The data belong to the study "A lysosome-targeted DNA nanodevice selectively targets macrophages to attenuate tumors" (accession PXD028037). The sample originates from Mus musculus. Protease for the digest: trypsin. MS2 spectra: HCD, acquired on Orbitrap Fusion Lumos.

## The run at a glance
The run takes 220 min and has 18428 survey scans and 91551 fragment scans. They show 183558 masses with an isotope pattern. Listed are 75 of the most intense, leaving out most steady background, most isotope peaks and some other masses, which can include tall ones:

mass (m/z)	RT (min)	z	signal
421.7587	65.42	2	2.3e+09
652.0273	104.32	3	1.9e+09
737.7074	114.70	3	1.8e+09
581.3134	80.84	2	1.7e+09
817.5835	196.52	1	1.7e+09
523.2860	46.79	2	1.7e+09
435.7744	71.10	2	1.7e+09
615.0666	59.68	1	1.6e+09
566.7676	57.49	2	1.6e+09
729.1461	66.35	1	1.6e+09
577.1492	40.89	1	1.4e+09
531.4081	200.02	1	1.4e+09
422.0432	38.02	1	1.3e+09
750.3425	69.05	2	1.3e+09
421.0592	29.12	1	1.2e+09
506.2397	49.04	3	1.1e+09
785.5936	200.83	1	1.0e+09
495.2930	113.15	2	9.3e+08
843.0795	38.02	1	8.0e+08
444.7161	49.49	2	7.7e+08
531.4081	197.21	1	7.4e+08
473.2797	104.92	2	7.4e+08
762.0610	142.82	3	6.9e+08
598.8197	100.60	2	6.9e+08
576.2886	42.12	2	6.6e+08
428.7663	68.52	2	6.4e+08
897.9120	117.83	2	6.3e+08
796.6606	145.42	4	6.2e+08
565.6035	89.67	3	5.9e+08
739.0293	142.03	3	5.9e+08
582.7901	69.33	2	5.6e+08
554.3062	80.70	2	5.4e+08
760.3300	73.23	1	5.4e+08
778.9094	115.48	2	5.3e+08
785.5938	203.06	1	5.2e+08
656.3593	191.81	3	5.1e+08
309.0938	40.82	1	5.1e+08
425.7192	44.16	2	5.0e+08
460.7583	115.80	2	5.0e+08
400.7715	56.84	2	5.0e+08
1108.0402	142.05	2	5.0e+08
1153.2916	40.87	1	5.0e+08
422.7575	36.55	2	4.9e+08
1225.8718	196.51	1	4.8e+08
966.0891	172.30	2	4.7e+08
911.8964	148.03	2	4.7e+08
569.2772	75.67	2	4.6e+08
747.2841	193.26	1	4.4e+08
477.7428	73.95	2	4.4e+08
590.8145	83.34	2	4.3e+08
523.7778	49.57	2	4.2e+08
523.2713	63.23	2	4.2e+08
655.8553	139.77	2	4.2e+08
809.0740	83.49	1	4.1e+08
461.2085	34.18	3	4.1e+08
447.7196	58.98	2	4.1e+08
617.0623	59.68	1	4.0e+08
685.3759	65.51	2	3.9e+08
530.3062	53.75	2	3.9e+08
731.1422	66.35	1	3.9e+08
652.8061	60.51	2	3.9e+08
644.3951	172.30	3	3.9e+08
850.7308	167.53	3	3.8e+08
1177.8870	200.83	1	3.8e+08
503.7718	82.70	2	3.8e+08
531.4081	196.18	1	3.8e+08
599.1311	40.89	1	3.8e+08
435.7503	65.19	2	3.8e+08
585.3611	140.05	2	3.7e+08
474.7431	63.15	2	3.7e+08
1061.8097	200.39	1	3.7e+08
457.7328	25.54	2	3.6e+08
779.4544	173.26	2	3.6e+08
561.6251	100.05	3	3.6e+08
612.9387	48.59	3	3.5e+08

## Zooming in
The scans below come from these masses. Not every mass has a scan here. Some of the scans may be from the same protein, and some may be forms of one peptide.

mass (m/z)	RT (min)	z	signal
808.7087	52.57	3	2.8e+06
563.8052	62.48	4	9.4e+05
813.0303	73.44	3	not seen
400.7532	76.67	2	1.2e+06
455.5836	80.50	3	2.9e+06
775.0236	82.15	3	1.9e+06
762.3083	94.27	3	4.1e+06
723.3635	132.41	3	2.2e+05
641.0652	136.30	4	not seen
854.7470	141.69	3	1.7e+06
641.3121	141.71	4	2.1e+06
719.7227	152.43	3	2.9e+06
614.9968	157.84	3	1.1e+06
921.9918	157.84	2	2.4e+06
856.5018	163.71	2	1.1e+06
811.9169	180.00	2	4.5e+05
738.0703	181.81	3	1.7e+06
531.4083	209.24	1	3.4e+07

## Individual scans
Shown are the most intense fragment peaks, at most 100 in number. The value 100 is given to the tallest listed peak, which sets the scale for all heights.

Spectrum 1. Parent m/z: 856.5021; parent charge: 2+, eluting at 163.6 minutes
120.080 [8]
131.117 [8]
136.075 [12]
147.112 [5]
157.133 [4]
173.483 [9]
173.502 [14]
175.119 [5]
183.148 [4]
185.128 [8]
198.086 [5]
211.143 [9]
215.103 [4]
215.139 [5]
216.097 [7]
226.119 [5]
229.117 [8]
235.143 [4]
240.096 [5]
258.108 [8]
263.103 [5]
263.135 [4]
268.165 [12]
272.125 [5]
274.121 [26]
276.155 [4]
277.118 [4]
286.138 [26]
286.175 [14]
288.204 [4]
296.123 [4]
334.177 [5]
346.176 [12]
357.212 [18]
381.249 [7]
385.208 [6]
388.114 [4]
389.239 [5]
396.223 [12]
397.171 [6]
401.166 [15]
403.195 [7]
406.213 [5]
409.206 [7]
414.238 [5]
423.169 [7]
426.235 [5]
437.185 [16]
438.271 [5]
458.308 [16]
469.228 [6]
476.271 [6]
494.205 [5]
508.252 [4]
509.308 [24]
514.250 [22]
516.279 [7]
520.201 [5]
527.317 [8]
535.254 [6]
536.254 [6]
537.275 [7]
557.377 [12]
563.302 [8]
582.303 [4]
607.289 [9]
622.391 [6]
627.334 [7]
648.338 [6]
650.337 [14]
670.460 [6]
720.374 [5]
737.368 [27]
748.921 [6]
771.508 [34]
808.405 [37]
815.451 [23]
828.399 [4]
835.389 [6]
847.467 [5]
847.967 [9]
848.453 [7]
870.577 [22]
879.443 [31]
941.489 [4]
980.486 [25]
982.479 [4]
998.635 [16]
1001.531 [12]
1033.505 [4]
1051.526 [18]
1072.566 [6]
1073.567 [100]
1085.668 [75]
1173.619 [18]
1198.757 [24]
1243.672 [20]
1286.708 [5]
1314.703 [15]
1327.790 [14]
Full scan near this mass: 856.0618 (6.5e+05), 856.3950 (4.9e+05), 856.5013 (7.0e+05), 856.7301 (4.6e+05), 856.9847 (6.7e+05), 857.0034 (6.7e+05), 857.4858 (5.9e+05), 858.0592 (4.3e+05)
Candidate peptides:
- IGDVEISQVTIVGIIR: 99%
Protein: Replication protein A 32 kDa subunit (Rpa2, Q62193)
Peak assignments: 175.119 is y1, 272.125 is GDV internal, 286.138 is b3, 288.204 is y2, 357.212 is a4, 385.208 is b4, 401.166 is GDVE internal, 458.308 is y4, 514.250 is b5, 557.377 is y5, 627.334 is b6, 670.460 is y6, 771.508 is y7, 870.577 is y8, 941.489 is b9, 998.635 is y9, 1085.668 is y10, 1198.757 is y11, 1327.790 is y12
Looks chimeric with: LC[Carbamidomethyl]YVALDFEQEM[Oxidation]ATAASSSSLEK (3+), giving 147.112 is y1, 274.121 is b2, 276.155 is y2, 389.239 is y3, 437.185 is b3, 476.271 is y4, 536.254 is b4, 563.302 is y5, 607.289 is b5, 650.337 is y6, 720.374 is b6, 737.368 is y7, 808.405 is y8, 879.443 is y9, 980.486 is y10, 1051.526 is y11

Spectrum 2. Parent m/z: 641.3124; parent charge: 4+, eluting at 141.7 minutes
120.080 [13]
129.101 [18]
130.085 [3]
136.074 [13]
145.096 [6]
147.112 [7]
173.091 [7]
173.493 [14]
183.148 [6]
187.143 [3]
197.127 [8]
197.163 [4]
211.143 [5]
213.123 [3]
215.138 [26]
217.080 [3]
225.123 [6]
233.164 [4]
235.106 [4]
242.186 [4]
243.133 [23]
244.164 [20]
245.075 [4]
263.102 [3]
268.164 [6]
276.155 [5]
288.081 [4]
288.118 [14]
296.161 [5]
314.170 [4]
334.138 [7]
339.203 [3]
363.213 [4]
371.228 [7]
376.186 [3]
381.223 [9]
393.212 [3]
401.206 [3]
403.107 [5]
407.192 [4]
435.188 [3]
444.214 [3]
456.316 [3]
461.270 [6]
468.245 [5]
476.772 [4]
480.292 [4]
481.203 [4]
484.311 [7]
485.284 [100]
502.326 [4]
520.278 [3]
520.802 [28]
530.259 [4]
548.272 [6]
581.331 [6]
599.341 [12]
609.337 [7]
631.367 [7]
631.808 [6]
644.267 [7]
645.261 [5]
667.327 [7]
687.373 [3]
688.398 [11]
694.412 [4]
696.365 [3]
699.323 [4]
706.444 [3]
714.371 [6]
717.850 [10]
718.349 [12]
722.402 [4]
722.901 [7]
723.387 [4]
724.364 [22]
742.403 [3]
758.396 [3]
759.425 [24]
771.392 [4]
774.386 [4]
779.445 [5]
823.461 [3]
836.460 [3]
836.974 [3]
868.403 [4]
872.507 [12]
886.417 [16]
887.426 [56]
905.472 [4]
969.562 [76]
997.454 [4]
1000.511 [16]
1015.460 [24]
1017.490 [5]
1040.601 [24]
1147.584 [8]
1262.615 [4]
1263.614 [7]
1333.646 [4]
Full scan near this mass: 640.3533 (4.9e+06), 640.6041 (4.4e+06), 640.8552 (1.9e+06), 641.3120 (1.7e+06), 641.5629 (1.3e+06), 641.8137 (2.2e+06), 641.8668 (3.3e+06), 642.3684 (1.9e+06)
Candidate peptides:
- KIEIDN[Deamidated]GDELTADFLYDEVHPK: 99%
Protein: Twinfilin-1 (Twf1, Q91YR1)
Peak assignments: 120.080 is imm F, 129.101 is y1-18, 130.085 is y1-17, 136.074 is imm Y, 147.112 is y1, 242.186 is b2, 244.164 is y2, 288.081 is DN[Deamidated]G internal, 288.118 is TAD internal, 296.161 is y5-18^2, 334.138 is ADF internal, 363.213 is y3-18, 371.228 is b3, 376.186 is DFL internal, 381.223 is y3, 401.206 is LTAD internal, 403.107 is DN[Deamidated]GD internal, 435.188 is TADF internal, 444.214 is y7^2, 456.316 is a4, 480.292 is y4, 481.203 is DEVH internal, 484.311 is b4, 581.331 is b5-18, 599.341 is b5, 609.337 is y5, 631.808 is y10^2, 667.327 is y11^2, 696.365 is b6-18, 699.323 is b13-18^2, 714.371 is b6, 717.850 is y12^2, 718.349 is y12^2 M+1, 724.364 is y6, 771.392 is b7, 774.386 is y13^2, 868.403 is b8-18, 886.417 is b8, 887.426 is y7, 997.454 is b9-18, 1000.511 is y8, 1015.460 is b9, 1147.584 is y9, 1262.615 is y10, 1333.646 is y11

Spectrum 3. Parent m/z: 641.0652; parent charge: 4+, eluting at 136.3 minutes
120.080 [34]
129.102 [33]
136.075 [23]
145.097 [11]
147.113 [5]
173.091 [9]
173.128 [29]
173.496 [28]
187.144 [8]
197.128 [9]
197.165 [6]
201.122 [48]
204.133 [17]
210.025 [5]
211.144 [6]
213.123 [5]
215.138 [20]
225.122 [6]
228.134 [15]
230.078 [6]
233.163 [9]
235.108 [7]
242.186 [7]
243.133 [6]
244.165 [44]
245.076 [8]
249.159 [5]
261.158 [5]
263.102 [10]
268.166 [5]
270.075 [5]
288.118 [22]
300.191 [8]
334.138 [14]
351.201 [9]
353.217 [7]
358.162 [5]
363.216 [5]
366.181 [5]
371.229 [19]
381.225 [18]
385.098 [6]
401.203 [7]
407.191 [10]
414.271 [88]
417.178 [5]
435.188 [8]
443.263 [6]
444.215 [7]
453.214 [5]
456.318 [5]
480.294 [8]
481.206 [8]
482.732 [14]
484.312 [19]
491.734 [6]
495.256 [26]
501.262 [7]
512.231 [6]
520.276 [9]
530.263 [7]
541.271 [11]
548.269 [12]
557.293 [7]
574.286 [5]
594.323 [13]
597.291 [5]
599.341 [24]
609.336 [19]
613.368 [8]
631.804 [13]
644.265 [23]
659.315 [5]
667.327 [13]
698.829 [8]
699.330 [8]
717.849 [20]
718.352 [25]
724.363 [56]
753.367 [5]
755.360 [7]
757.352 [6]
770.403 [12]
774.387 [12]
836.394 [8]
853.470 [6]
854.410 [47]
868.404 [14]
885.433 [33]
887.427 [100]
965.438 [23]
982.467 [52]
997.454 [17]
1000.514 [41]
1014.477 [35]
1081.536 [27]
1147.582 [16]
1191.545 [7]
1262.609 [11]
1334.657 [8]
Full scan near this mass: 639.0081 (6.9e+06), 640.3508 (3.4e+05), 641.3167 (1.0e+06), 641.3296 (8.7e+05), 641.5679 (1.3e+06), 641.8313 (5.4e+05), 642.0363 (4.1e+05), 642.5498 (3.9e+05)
Relative to scan 2, the neutral mass is about 0.99 Da lighter. Shared peaks include scan 2's y7^2, y8, y9, y10, y10^2, y11^2, y12^2 and y13^2. Shifted by that mass: scan 2's b7 to 770.403, b8 to 885.433, b9 to 1014.477.
Candidate peptides:
- KIEIDNGDELTADFLYDEVHPK: 99%
Protein: Twinfilin-1 (Twf1, Q91YR1)
Peak assignments: 120.080 is imm F, 129.102 is y1-18, 136.075 is imm Y, 145.097 is TA-28 internal, 147.113 is y1, 173.091 is TA internal, 187.144 is LT-28 internal, 197.128 is LT-18 internal, 215.138 is LT internal, 225.122 is IE-18 internal, 230.078 is DN internal, 233.163 is FL-28 internal, 235.108 is DF-28 internal, 242.186 is b2, 243.133 is IE internal, 244.165 is y2, 245.076 is DE internal, 261.158 is FL internal, 263.102 is DF internal, 288.118 is TAD internal, 334.138 is ADF internal, 353.217 is b3-18, 358.162 is EID internal, 363.216 is y3-18, 371.229 is b3, 381.225 is y3, 401.203 is LTAD internal, 435.188 is TADF internal, 444.215 is y7^2, 456.318 is a4, 480.294 is y4, 481.206 is DEVH internal, 484.312 is b4, 574.286 is y9^2, 599.341 is b5, 609.336 is y5, 631.804 is y10^2, 667.327 is y11^2, 698.829 is b13-18^2, 699.330 is b13-17^2, 717.849 is y12^2, 718.352 is y12^2 M+1, 724.363 is y6, 770.403 is b7, 774.387 is y13^2, 868.404 is b8-17, 885.433 is b8, 887.427 is y7, 997.454 is b9-17, 1000.514 is y8, 1014.477 is b9, 1147.582 is y9, 1262.609 is y10

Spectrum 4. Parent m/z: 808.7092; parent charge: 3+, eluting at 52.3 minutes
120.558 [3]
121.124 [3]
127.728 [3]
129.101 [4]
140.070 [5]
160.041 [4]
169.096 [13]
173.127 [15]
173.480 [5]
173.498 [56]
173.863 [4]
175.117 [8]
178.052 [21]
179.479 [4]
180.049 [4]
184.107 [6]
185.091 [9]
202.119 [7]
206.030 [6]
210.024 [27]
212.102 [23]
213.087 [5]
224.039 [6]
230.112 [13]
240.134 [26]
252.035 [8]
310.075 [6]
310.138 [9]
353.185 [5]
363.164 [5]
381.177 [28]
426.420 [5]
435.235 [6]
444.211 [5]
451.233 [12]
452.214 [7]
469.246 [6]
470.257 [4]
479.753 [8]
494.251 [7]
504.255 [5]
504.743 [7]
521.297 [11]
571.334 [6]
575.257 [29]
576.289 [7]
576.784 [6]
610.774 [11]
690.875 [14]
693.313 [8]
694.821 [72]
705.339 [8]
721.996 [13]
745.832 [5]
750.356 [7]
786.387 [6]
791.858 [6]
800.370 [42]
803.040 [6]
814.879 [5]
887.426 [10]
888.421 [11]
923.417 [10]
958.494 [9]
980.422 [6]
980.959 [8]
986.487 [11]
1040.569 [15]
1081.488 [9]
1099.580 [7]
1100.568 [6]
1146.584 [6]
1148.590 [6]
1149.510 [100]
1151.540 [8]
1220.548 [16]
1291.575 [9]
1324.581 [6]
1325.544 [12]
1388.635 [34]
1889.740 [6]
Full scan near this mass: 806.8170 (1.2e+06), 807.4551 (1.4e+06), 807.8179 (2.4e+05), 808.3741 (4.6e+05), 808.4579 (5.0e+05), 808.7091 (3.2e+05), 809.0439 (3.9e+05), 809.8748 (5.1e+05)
Candidate peptides: none found

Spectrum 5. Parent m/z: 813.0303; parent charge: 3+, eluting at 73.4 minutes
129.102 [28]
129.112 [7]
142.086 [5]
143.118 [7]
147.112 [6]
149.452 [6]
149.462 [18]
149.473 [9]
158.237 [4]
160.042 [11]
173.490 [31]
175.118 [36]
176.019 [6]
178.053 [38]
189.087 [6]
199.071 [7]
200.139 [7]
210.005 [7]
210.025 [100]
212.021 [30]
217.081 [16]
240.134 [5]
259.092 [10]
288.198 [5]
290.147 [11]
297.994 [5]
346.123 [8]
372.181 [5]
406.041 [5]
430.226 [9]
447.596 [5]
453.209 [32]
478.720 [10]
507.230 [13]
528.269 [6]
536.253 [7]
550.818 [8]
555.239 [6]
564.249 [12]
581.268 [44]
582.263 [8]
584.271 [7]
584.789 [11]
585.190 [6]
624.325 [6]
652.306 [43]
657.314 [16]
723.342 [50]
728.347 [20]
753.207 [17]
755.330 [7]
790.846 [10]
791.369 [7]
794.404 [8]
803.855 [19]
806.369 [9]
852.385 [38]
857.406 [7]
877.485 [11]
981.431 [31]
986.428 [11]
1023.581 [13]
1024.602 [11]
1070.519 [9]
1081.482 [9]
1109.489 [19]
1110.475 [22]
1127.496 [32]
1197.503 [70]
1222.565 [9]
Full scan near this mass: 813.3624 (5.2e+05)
Candidate peptides:
- [Acetyl]-VEKEEAGGGGGGGISEEEAAQYDR: 99%
Protein: SUMO-activating enzyme subunit 1 (Sae1, Q9R1T2)
Peak assignments: 142.086 is b1, 175.118 is y1, 189.087 is SE-28 internal, 199.071 is SE-18 internal, 217.081 is SE internal, 259.092 is EE internal, 290.147 is y2, 346.123 is SEE internal, 453.209 is y3, 478.720 is b10^2, 507.230 is b11^2, 528.269 is b4, 564.249 is b13^2, 581.268 is y4, 652.306 is y5, 657.314 is b5, 723.342 is y6, 728.347 is b6, 852.385 is y7, 981.431 is y8, 1109.489 is b13-18, 1110.475 is y9, 1127.496 is b13, 1197.503 is y10, 1222.565 is b14-18

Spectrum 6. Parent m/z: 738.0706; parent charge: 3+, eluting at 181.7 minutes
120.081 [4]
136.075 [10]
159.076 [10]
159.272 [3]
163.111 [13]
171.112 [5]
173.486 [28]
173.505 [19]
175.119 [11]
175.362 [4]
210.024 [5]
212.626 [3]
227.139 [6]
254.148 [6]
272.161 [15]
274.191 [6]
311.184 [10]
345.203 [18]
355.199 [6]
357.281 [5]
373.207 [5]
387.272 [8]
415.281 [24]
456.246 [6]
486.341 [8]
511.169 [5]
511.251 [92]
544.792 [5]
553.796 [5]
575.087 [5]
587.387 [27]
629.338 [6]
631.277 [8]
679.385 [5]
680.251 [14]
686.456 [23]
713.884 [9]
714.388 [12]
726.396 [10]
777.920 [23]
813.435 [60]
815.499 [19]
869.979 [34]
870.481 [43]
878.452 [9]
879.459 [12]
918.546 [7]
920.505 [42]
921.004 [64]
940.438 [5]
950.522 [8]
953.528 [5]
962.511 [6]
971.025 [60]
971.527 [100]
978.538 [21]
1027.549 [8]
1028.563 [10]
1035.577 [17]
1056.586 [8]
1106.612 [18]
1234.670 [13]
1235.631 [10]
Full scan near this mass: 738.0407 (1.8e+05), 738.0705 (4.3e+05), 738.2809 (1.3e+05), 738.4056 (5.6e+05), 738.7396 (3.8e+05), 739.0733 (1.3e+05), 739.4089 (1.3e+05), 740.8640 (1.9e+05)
Candidate peptides: no reliable match

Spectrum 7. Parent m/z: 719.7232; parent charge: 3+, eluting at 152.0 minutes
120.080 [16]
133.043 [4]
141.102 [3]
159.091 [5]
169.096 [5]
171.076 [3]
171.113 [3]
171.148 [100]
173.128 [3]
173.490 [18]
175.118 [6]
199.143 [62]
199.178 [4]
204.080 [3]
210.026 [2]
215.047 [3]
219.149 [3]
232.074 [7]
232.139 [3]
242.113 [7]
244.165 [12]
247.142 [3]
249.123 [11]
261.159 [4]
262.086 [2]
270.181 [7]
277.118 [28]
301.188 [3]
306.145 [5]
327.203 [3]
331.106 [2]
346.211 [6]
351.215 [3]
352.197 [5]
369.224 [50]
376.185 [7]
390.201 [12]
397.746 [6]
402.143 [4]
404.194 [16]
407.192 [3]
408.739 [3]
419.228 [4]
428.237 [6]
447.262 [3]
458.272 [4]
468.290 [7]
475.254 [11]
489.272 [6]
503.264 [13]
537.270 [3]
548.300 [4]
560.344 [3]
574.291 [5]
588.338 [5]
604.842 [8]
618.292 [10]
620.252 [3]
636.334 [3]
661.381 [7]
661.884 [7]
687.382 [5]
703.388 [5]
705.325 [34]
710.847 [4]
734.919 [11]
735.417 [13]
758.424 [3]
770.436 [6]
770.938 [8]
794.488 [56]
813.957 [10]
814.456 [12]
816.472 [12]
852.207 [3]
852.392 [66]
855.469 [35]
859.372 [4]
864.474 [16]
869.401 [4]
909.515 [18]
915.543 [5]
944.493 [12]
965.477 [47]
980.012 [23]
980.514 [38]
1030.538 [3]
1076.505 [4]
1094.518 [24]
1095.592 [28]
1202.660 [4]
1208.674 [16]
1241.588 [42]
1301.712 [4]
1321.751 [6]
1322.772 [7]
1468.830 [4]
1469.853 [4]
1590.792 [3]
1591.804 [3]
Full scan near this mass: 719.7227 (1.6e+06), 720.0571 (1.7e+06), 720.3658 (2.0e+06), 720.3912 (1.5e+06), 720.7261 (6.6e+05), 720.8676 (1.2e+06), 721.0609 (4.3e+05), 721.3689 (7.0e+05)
Candidate peptides:
- VVAC[Carbamidomethyl]TSAFLLWDPTKVPPR: 99%
Protein: Flavin reductase (NADPH) (Blvrb, Q923D2)
Peak assignments: 120.080 is imm F, 133.043 is imm C(cam), 159.091 is imm W, 171.113 is VA internal, 171.148 is a2, 175.118 is y1, 199.143 is b2, 204.080 is AC[Carbamidomethyl]-28 internal, 232.074 is AC[Carbamidomethyl] internal, 261.159 is FL internal, 262.086 is C[Carbamidomethyl]T internal, 270.181 is b3, 306.145 is SAF internal, 327.203 is PTK internal, 351.215 is y3-18, 352.197 is y3-17, 369.224 is y3, 397.746 is y7^2, 407.192 is TSAF internal, 419.228 is SAFL internal, 468.290 is y4, 548.300 is y9^2, 604.842 is y10^2, 618.292 is b6, 661.381 is y11^2, 661.884 is y11^2 M+1, 734.919 is y12^2, 735.417 is y12^2 M+1, 770.436 is y13^2, 770.938 is y13^2 M+1, 794.488 is y7, 813.957 is y14^2, 814.456 is y14^2 M+1, 855.469 is y15-18^2, 864.474 is y15^2, 909.515 is y8, 944.493 is y16^2, 980.012 is y17^2, 980.514 is y17^2 M+1, 1095.592 is y9, 1208.674 is y10, 1321.751 is y11, 1468.830 is y12

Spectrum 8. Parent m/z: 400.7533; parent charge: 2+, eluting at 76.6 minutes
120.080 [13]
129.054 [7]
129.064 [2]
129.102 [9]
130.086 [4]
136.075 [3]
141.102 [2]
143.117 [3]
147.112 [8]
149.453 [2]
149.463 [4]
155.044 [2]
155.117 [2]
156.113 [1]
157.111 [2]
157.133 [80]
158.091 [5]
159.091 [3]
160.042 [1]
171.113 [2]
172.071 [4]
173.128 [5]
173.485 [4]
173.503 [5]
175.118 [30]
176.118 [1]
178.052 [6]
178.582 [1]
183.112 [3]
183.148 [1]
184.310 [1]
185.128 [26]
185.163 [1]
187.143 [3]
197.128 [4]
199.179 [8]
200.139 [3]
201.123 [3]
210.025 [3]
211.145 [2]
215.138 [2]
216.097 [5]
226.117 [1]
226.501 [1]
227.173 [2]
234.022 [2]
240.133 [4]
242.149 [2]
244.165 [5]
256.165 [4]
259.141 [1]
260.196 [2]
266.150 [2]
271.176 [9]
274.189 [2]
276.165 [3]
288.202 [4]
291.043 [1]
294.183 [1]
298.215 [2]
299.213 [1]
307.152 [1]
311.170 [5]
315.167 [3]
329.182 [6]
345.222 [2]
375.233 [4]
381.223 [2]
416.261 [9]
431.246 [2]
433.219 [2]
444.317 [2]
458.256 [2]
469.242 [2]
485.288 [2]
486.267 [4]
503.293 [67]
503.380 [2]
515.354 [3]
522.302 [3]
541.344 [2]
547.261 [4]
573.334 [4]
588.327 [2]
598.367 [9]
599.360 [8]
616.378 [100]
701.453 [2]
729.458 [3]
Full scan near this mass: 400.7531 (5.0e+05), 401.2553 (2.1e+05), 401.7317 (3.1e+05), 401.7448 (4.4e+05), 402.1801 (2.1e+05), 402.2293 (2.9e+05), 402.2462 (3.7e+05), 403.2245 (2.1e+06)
Candidate peptides:
- ALLSQLR: 99%
Protein: Solute carrier family 12 member 9 (Slc12a9, Q99MR3)
Peak assignments: 157.133 is a2, 158.091 is y1-17, 173.128 is LS-28 internal, 175.118 is y1, 183.112 is LS-18 internal, 185.128 is b2, 199.179 is LL-28 internal, 201.123 is LS internal, 216.097 is SQ internal, 227.173 is LL internal, 242.149 is QL internal, 271.176 is y2-17, 288.202 is y2, 298.215 is b3, 311.170 is LSQ-18 internal, 329.182 is LSQ internal, 416.261 is y3, 486.267 is y4-17, 503.293 is y4, 598.367 is y5-18, 616.378 is y5, 729.458 is y6

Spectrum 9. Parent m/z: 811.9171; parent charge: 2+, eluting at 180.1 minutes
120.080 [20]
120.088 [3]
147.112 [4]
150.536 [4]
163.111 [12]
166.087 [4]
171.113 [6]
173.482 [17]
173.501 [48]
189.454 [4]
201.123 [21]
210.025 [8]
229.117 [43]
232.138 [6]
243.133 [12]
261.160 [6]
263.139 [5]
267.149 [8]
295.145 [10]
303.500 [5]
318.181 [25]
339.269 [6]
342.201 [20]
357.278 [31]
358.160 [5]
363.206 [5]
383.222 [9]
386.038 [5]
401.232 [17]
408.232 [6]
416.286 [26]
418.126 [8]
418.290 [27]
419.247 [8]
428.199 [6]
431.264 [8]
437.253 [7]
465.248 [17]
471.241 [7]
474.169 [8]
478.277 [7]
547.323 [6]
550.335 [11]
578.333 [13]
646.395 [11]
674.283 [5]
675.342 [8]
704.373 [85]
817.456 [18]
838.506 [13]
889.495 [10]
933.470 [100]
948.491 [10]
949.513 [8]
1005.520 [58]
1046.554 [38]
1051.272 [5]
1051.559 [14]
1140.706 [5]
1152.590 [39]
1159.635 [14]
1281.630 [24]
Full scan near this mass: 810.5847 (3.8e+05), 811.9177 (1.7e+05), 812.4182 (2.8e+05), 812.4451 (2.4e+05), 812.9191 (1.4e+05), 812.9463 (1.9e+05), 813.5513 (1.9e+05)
Candidate peptides:
- DLIEFGMIPEFVGR: 99%
Protein: ATP-dependent clpX-like chaperone, mitochondrial (Clpx, Q9JHS4)
Peak assignments: 120.080 is imm F, 201.123 is a2, 229.117 is b2, 232.138 is y2, 342.201 is b3, 471.241 is b4, 478.277 is y4, 675.342 is b6, 704.373 is y6, 817.456 is y7, 948.491 is y8, 1005.520 is y9, 1152.590 is y10, 1281.630 is y11

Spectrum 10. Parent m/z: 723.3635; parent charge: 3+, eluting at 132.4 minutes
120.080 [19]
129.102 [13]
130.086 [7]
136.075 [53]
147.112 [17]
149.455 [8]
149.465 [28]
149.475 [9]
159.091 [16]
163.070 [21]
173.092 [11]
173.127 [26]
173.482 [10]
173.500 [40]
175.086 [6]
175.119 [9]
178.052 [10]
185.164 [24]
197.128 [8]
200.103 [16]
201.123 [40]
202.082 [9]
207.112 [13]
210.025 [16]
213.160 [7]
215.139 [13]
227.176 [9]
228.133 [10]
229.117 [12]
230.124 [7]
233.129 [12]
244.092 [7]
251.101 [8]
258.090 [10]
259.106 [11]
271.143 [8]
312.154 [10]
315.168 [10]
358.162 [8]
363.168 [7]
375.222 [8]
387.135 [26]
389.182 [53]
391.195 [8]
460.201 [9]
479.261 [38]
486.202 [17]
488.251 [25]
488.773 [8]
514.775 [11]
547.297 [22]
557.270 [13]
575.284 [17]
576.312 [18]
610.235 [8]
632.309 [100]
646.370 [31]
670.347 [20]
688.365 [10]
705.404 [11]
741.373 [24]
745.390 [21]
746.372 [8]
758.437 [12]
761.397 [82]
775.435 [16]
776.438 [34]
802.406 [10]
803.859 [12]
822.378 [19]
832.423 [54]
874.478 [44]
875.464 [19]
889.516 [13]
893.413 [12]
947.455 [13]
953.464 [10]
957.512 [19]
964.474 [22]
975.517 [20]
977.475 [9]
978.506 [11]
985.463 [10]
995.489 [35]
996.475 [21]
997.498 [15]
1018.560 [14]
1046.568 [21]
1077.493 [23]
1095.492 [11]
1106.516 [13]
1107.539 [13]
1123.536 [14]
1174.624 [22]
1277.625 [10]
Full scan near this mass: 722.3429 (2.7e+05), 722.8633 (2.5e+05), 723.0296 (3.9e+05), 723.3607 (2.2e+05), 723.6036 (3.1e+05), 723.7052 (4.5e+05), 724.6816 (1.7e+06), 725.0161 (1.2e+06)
Candidate peptides: no reliable match
Seems to contain ions of: RYNLVDLTAQYSLPC[Carbamidomethyl]EVK (3+), giving 147.112 is y1, 375.222 is y3, 547.297 is b4, 632.309 is y5, 646.370 is b5, 745.390 is y6, 761.397 is b6, 832.423 is y7, 874.478 is b7, 995.489 is y8, 1046.568 is b9, 1174.624 is b10

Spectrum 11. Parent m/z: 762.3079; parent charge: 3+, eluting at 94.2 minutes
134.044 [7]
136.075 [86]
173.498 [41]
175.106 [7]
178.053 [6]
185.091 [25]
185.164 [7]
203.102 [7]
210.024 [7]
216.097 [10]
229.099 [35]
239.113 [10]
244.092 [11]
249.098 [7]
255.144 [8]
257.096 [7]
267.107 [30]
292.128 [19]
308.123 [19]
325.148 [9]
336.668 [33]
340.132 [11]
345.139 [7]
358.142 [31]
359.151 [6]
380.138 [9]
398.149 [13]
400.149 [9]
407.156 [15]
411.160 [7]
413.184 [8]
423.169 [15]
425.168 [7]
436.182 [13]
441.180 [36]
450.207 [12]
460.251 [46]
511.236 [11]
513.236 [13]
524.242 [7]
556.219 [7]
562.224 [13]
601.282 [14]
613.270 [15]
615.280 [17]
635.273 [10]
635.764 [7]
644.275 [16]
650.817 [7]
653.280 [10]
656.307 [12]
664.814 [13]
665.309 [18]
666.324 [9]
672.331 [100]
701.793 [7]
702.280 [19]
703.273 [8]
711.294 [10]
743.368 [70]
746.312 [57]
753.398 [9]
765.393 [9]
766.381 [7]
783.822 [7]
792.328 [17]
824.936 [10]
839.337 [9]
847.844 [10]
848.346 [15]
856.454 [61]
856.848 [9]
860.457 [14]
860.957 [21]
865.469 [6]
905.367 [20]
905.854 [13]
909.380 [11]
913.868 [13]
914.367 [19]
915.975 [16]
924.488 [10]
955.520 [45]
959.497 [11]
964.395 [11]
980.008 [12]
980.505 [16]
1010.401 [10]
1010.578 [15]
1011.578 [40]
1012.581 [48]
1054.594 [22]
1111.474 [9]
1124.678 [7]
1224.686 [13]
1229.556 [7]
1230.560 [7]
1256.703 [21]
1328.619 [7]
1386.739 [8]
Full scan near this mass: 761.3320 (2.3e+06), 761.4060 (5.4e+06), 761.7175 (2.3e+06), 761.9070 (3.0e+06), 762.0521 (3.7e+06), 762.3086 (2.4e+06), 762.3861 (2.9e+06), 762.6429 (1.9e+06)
Candidate peptides:
- C[Pyro-carbamidomethyl]LTTNEYDGHTTYPSHQYD: 75%
Protein: Flavin reductase (NADPH) (Blvrb, Q923D2), if the peptide is right
Peak assignments: 134.044 is y1, 136.075 is imm Y, 229.099 is a2, 257.096 is b2, 340.132 is b3-18, 345.139 is TNE internal, 358.142 is b3, 407.156 is y3-18, 411.160 is DGHT internal, 425.168 is y3, 441.180 is b4-18, 562.224 is y4, 613.270 is PSHQY internal, 644.275 is y11-18^2, 653.280 is y11^2, 701.793 is y12-18^2, 702.280 is b6, 746.312 is y6, 783.822 is y13-17^2, 792.328 is y13^2, 847.844 is y14-18^2, 848.346 is y14-17^2, 856.848 is y14^2, 905.367 is y15-17^2, 909.380 is y7, 913.868 is y15^2, 914.367 is y15^2 M+1, 964.395 is y16^2, 1111.474 is y9

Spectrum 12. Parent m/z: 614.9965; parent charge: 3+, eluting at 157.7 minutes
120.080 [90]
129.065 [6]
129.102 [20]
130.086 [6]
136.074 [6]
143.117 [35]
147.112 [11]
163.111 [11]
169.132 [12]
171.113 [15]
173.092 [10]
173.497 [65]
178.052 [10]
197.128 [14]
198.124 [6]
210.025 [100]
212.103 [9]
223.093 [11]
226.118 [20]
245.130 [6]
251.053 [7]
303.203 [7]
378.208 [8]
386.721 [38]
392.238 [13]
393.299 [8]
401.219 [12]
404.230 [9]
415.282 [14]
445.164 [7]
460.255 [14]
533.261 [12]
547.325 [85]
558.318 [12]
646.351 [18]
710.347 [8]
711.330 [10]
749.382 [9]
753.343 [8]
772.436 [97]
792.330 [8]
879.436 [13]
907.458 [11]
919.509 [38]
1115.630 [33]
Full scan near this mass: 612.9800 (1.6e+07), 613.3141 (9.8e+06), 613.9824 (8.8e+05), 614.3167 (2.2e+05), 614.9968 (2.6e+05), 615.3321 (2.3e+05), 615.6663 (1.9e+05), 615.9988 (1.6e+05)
Candidate peptides:
- GILDGNSAPVFPQPFGVK: 90%
Protein: ADP-ribosylhydrolase ARH1 (Adprh, P54923)
Peak assignments: 120.080 is imm F, 129.102 is y1-18, 130.086 is y1-17, 143.117 is a2, 147.112 is y1, 169.132 is PV-28 internal, 171.113 is b2, 197.128 is PV internal, 198.124 is PQ-28 internal, 226.118 is PQ internal, 245.130 is FP internal, 303.203 is y3, 378.208 is y7-17^2, 386.721 is y7^2, 401.219 is PFGV internal, 460.255 is y8^2, 547.325 is y5, 558.318 is y10^2, 710.347 is b8-18, 711.330 is b8-17, 772.436 is y7, 907.458 is b10-17, 919.509 is y8, 1115.630 is y10

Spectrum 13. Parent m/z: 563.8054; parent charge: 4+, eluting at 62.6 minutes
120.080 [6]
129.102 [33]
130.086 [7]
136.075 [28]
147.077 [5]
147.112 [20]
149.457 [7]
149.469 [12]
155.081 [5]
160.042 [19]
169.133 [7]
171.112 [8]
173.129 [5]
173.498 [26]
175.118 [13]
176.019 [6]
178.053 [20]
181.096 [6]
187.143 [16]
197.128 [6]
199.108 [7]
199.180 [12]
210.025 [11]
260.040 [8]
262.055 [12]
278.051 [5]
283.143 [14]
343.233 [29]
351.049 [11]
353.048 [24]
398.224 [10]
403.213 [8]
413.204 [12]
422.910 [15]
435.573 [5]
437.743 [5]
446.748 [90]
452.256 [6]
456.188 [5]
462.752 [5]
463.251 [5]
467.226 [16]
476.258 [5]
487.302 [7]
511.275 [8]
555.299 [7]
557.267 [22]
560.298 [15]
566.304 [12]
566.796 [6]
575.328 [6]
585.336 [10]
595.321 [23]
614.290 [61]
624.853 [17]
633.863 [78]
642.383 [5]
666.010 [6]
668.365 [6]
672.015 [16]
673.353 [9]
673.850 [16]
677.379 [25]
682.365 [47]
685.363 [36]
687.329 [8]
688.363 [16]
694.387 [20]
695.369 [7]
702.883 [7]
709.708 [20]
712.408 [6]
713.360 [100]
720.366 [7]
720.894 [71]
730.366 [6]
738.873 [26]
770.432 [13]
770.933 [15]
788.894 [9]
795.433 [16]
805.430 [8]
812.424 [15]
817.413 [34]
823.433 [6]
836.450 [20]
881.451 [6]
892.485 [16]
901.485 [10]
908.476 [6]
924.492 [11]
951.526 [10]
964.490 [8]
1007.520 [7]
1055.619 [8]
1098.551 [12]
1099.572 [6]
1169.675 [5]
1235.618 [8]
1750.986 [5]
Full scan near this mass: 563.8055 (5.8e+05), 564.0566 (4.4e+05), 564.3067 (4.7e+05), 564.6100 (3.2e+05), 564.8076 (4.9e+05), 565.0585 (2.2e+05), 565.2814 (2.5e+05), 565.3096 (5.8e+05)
Candidate peptides:
- RPTSN[Deamidated]GVVSSPNSTSRPALPVK: 85%
Protein: SUZ RNA-binding domain-containing (Szrd1, Q6NXN1)
Peak assignments: 129.102 is y1-18, 130.086 is y1-17, 147.112 is y1, 343.233 is y3, 422.910 is y12^3, 557.267 is b5, 585.336 is y11^2, 614.290 is b6, 624.853 is y12-18^2, 633.863 is y12^2, 668.365 is y13-18^2, 677.379 is y13^2, 685.363 is a7, 713.360 is b7, 720.894 is y14^2, 770.432 is y15^2, 770.933 is y15^2 M+1, 812.424 is b8, 881.451 is b9-18, 1055.619 is y10, 1169.675 is y11

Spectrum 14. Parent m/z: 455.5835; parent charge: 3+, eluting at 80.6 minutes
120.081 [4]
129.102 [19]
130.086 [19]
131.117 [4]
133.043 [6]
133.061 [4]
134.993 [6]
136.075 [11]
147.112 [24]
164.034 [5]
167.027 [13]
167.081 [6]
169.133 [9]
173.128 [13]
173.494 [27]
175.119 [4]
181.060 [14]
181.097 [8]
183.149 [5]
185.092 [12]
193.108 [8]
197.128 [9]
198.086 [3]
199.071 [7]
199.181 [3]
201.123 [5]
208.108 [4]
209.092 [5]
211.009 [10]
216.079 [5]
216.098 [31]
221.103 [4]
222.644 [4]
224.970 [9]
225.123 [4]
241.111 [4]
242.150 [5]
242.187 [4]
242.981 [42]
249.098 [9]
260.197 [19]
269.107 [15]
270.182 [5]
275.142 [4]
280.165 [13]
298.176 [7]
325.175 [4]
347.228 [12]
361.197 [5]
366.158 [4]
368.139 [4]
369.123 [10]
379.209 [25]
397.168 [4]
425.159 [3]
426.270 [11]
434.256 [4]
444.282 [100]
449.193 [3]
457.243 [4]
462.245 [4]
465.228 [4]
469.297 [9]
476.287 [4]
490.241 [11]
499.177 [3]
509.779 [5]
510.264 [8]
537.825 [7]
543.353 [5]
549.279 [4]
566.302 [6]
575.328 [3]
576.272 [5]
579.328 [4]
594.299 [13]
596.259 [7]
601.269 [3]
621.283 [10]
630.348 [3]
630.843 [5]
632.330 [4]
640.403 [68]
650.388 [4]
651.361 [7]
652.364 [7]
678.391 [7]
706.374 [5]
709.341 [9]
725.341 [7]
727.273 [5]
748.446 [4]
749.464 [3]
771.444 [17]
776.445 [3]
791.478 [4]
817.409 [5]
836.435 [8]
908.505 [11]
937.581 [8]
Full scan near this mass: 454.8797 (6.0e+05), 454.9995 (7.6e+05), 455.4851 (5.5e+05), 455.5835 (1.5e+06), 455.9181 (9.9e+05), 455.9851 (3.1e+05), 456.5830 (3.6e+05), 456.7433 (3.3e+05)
Candidate peptides:
- SQLQHMPVPSIK: 99%
Protein: Replication protein A 32 kDa subunit (Rpa2, Q62193)
Peak assignments: 129.102 is y1-18, 130.086 is y1-17, 147.112 is y1, 198.086 is b2-18, 199.071 is b2-17, 216.098 is b2, 222.644 is y4^2, 242.187 is y2-18, 260.197 is y2, 280.165 is PSI-18 internal, 298.176 is PSI internal, 347.228 is y3, 366.158 is HMP internal, 379.209 is LQH internal, 397.168 is QHM internal, 426.270 is y4-18, 444.282 is y4, 457.243 is b4, 465.228 is HMPV internal, 509.779 is y9-18^2, 543.353 is y5, 566.302 is a5, 575.328 is y10^2, 594.299 is b5, 630.348 is y11-18^2, 630.843 is y11-17^2, 640.403 is y6, 725.341 is b6, 771.444 is y7, 908.505 is y8

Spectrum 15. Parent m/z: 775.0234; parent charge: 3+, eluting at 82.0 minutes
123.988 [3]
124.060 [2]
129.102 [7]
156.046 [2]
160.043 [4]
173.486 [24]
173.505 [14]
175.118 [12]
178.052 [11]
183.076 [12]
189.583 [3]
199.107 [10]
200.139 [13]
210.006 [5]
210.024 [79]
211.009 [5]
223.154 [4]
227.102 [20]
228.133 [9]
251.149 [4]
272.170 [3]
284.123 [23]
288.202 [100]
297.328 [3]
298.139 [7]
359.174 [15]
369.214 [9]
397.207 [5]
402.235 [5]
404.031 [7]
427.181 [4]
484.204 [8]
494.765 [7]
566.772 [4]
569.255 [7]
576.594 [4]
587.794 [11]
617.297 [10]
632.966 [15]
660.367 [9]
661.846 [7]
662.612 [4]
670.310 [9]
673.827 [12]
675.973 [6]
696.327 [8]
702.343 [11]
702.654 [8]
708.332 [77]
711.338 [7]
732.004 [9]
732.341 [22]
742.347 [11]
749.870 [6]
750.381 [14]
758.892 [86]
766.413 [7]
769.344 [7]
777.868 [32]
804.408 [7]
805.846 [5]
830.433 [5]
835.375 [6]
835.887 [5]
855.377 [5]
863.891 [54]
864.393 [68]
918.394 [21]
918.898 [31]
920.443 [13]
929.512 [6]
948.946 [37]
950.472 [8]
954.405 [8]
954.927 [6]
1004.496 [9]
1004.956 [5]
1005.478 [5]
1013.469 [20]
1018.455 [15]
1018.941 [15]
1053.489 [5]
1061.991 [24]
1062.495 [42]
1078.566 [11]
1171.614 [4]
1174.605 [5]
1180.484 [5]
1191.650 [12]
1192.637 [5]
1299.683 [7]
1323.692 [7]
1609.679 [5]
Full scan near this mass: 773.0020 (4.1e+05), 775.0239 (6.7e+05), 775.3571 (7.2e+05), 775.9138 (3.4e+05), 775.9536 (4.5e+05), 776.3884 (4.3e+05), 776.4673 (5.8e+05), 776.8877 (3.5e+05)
Candidate peptides:
- [Acetyl]-SAPEGLGDAHGDADRGDLSGDLR: 99%
Protein: Acyl-coenzyme A thioesterase 8 (Acot8, P58137)
Peak assignments: 175.118 is y1, 183.076 is b2-18, 228.133 is GLG internal, 284.123 is PEG internal, 288.202 is y2, 298.139 is b3, 397.207 is PEGL internal, 427.181 is b4, 484.204 is b5, 494.765 is y9^2, 569.255 is PEGLGD internal, 587.794 is y11^2, 660.367 is y6, 673.827 is y13^2, 708.332 is y21^3, 732.004 is y22^3, 732.341 is y22^3 M+1, 742.347 is y14^2, 769.344 is b8, 777.868 is y15^2, 835.375 is y16^2, 855.377 is y17-17^2, 863.891 is y17^2, 864.393 is y17^2 M+1, 920.443 is y18^2, 948.946 is y19^2, 1004.956 is y20-17^2, 1013.469 is y20^2, 1053.489 is y21-17^2, 1061.991 is y21^2, 1062.495 is y21^2 M+1

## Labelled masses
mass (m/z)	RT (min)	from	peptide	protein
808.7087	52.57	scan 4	unlabelled	-
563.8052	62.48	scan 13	RPTSN[Deamidated]GVVSSPNSTSRPALPVK	Szrd1
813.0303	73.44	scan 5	[Acetyl]-VEKEEAGGGGGGGISEEEAAQYDR	Sae1
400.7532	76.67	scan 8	ALLSQLR	Slc12a9
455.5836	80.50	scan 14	SQLQHMPVPSIK	Rpa2
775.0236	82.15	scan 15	[Acetyl]-SAPEGLGDAHGDADRGDLSGDLR	Acot8
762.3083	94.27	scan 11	C[Pyro-carbamidomethyl]LTTNEYDGHTTYPSHQYD (uncertain)	Blvrb, if the peptide is right
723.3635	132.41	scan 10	unlabelled	-
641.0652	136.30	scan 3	KIEIDNGDELTADFLYDEVHPK	Twf1
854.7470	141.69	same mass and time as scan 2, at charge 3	KIEIDN[Deamidated]GDELTADFLYDEVHPK	Twf1
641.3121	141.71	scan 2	KIEIDN[Deamidated]GDELTADFLYDEVHPK	Twf1
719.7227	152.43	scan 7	VVAC[Carbamidomethyl]TSAFLLWDPTKVPPR	Blvrb
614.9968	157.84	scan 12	GILDGNSAPVFPQPFGVK	Adprh
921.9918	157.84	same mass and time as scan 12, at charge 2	GILDGNSAPVFPQPFGVK	Adprh
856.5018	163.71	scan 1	IGDVEISQVTIVGIIR	Rpa2
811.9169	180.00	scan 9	DLIEFGMIPEFVGR	Clpx
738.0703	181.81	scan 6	unlabelled	-
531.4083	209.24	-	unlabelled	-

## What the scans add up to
- Scans 1 and 14: 2 peptides of Replication protein A 32 kDa subunit (Rpa2, Q62193). These scans cover residues 66-81 and 232-243 of its 270 residues.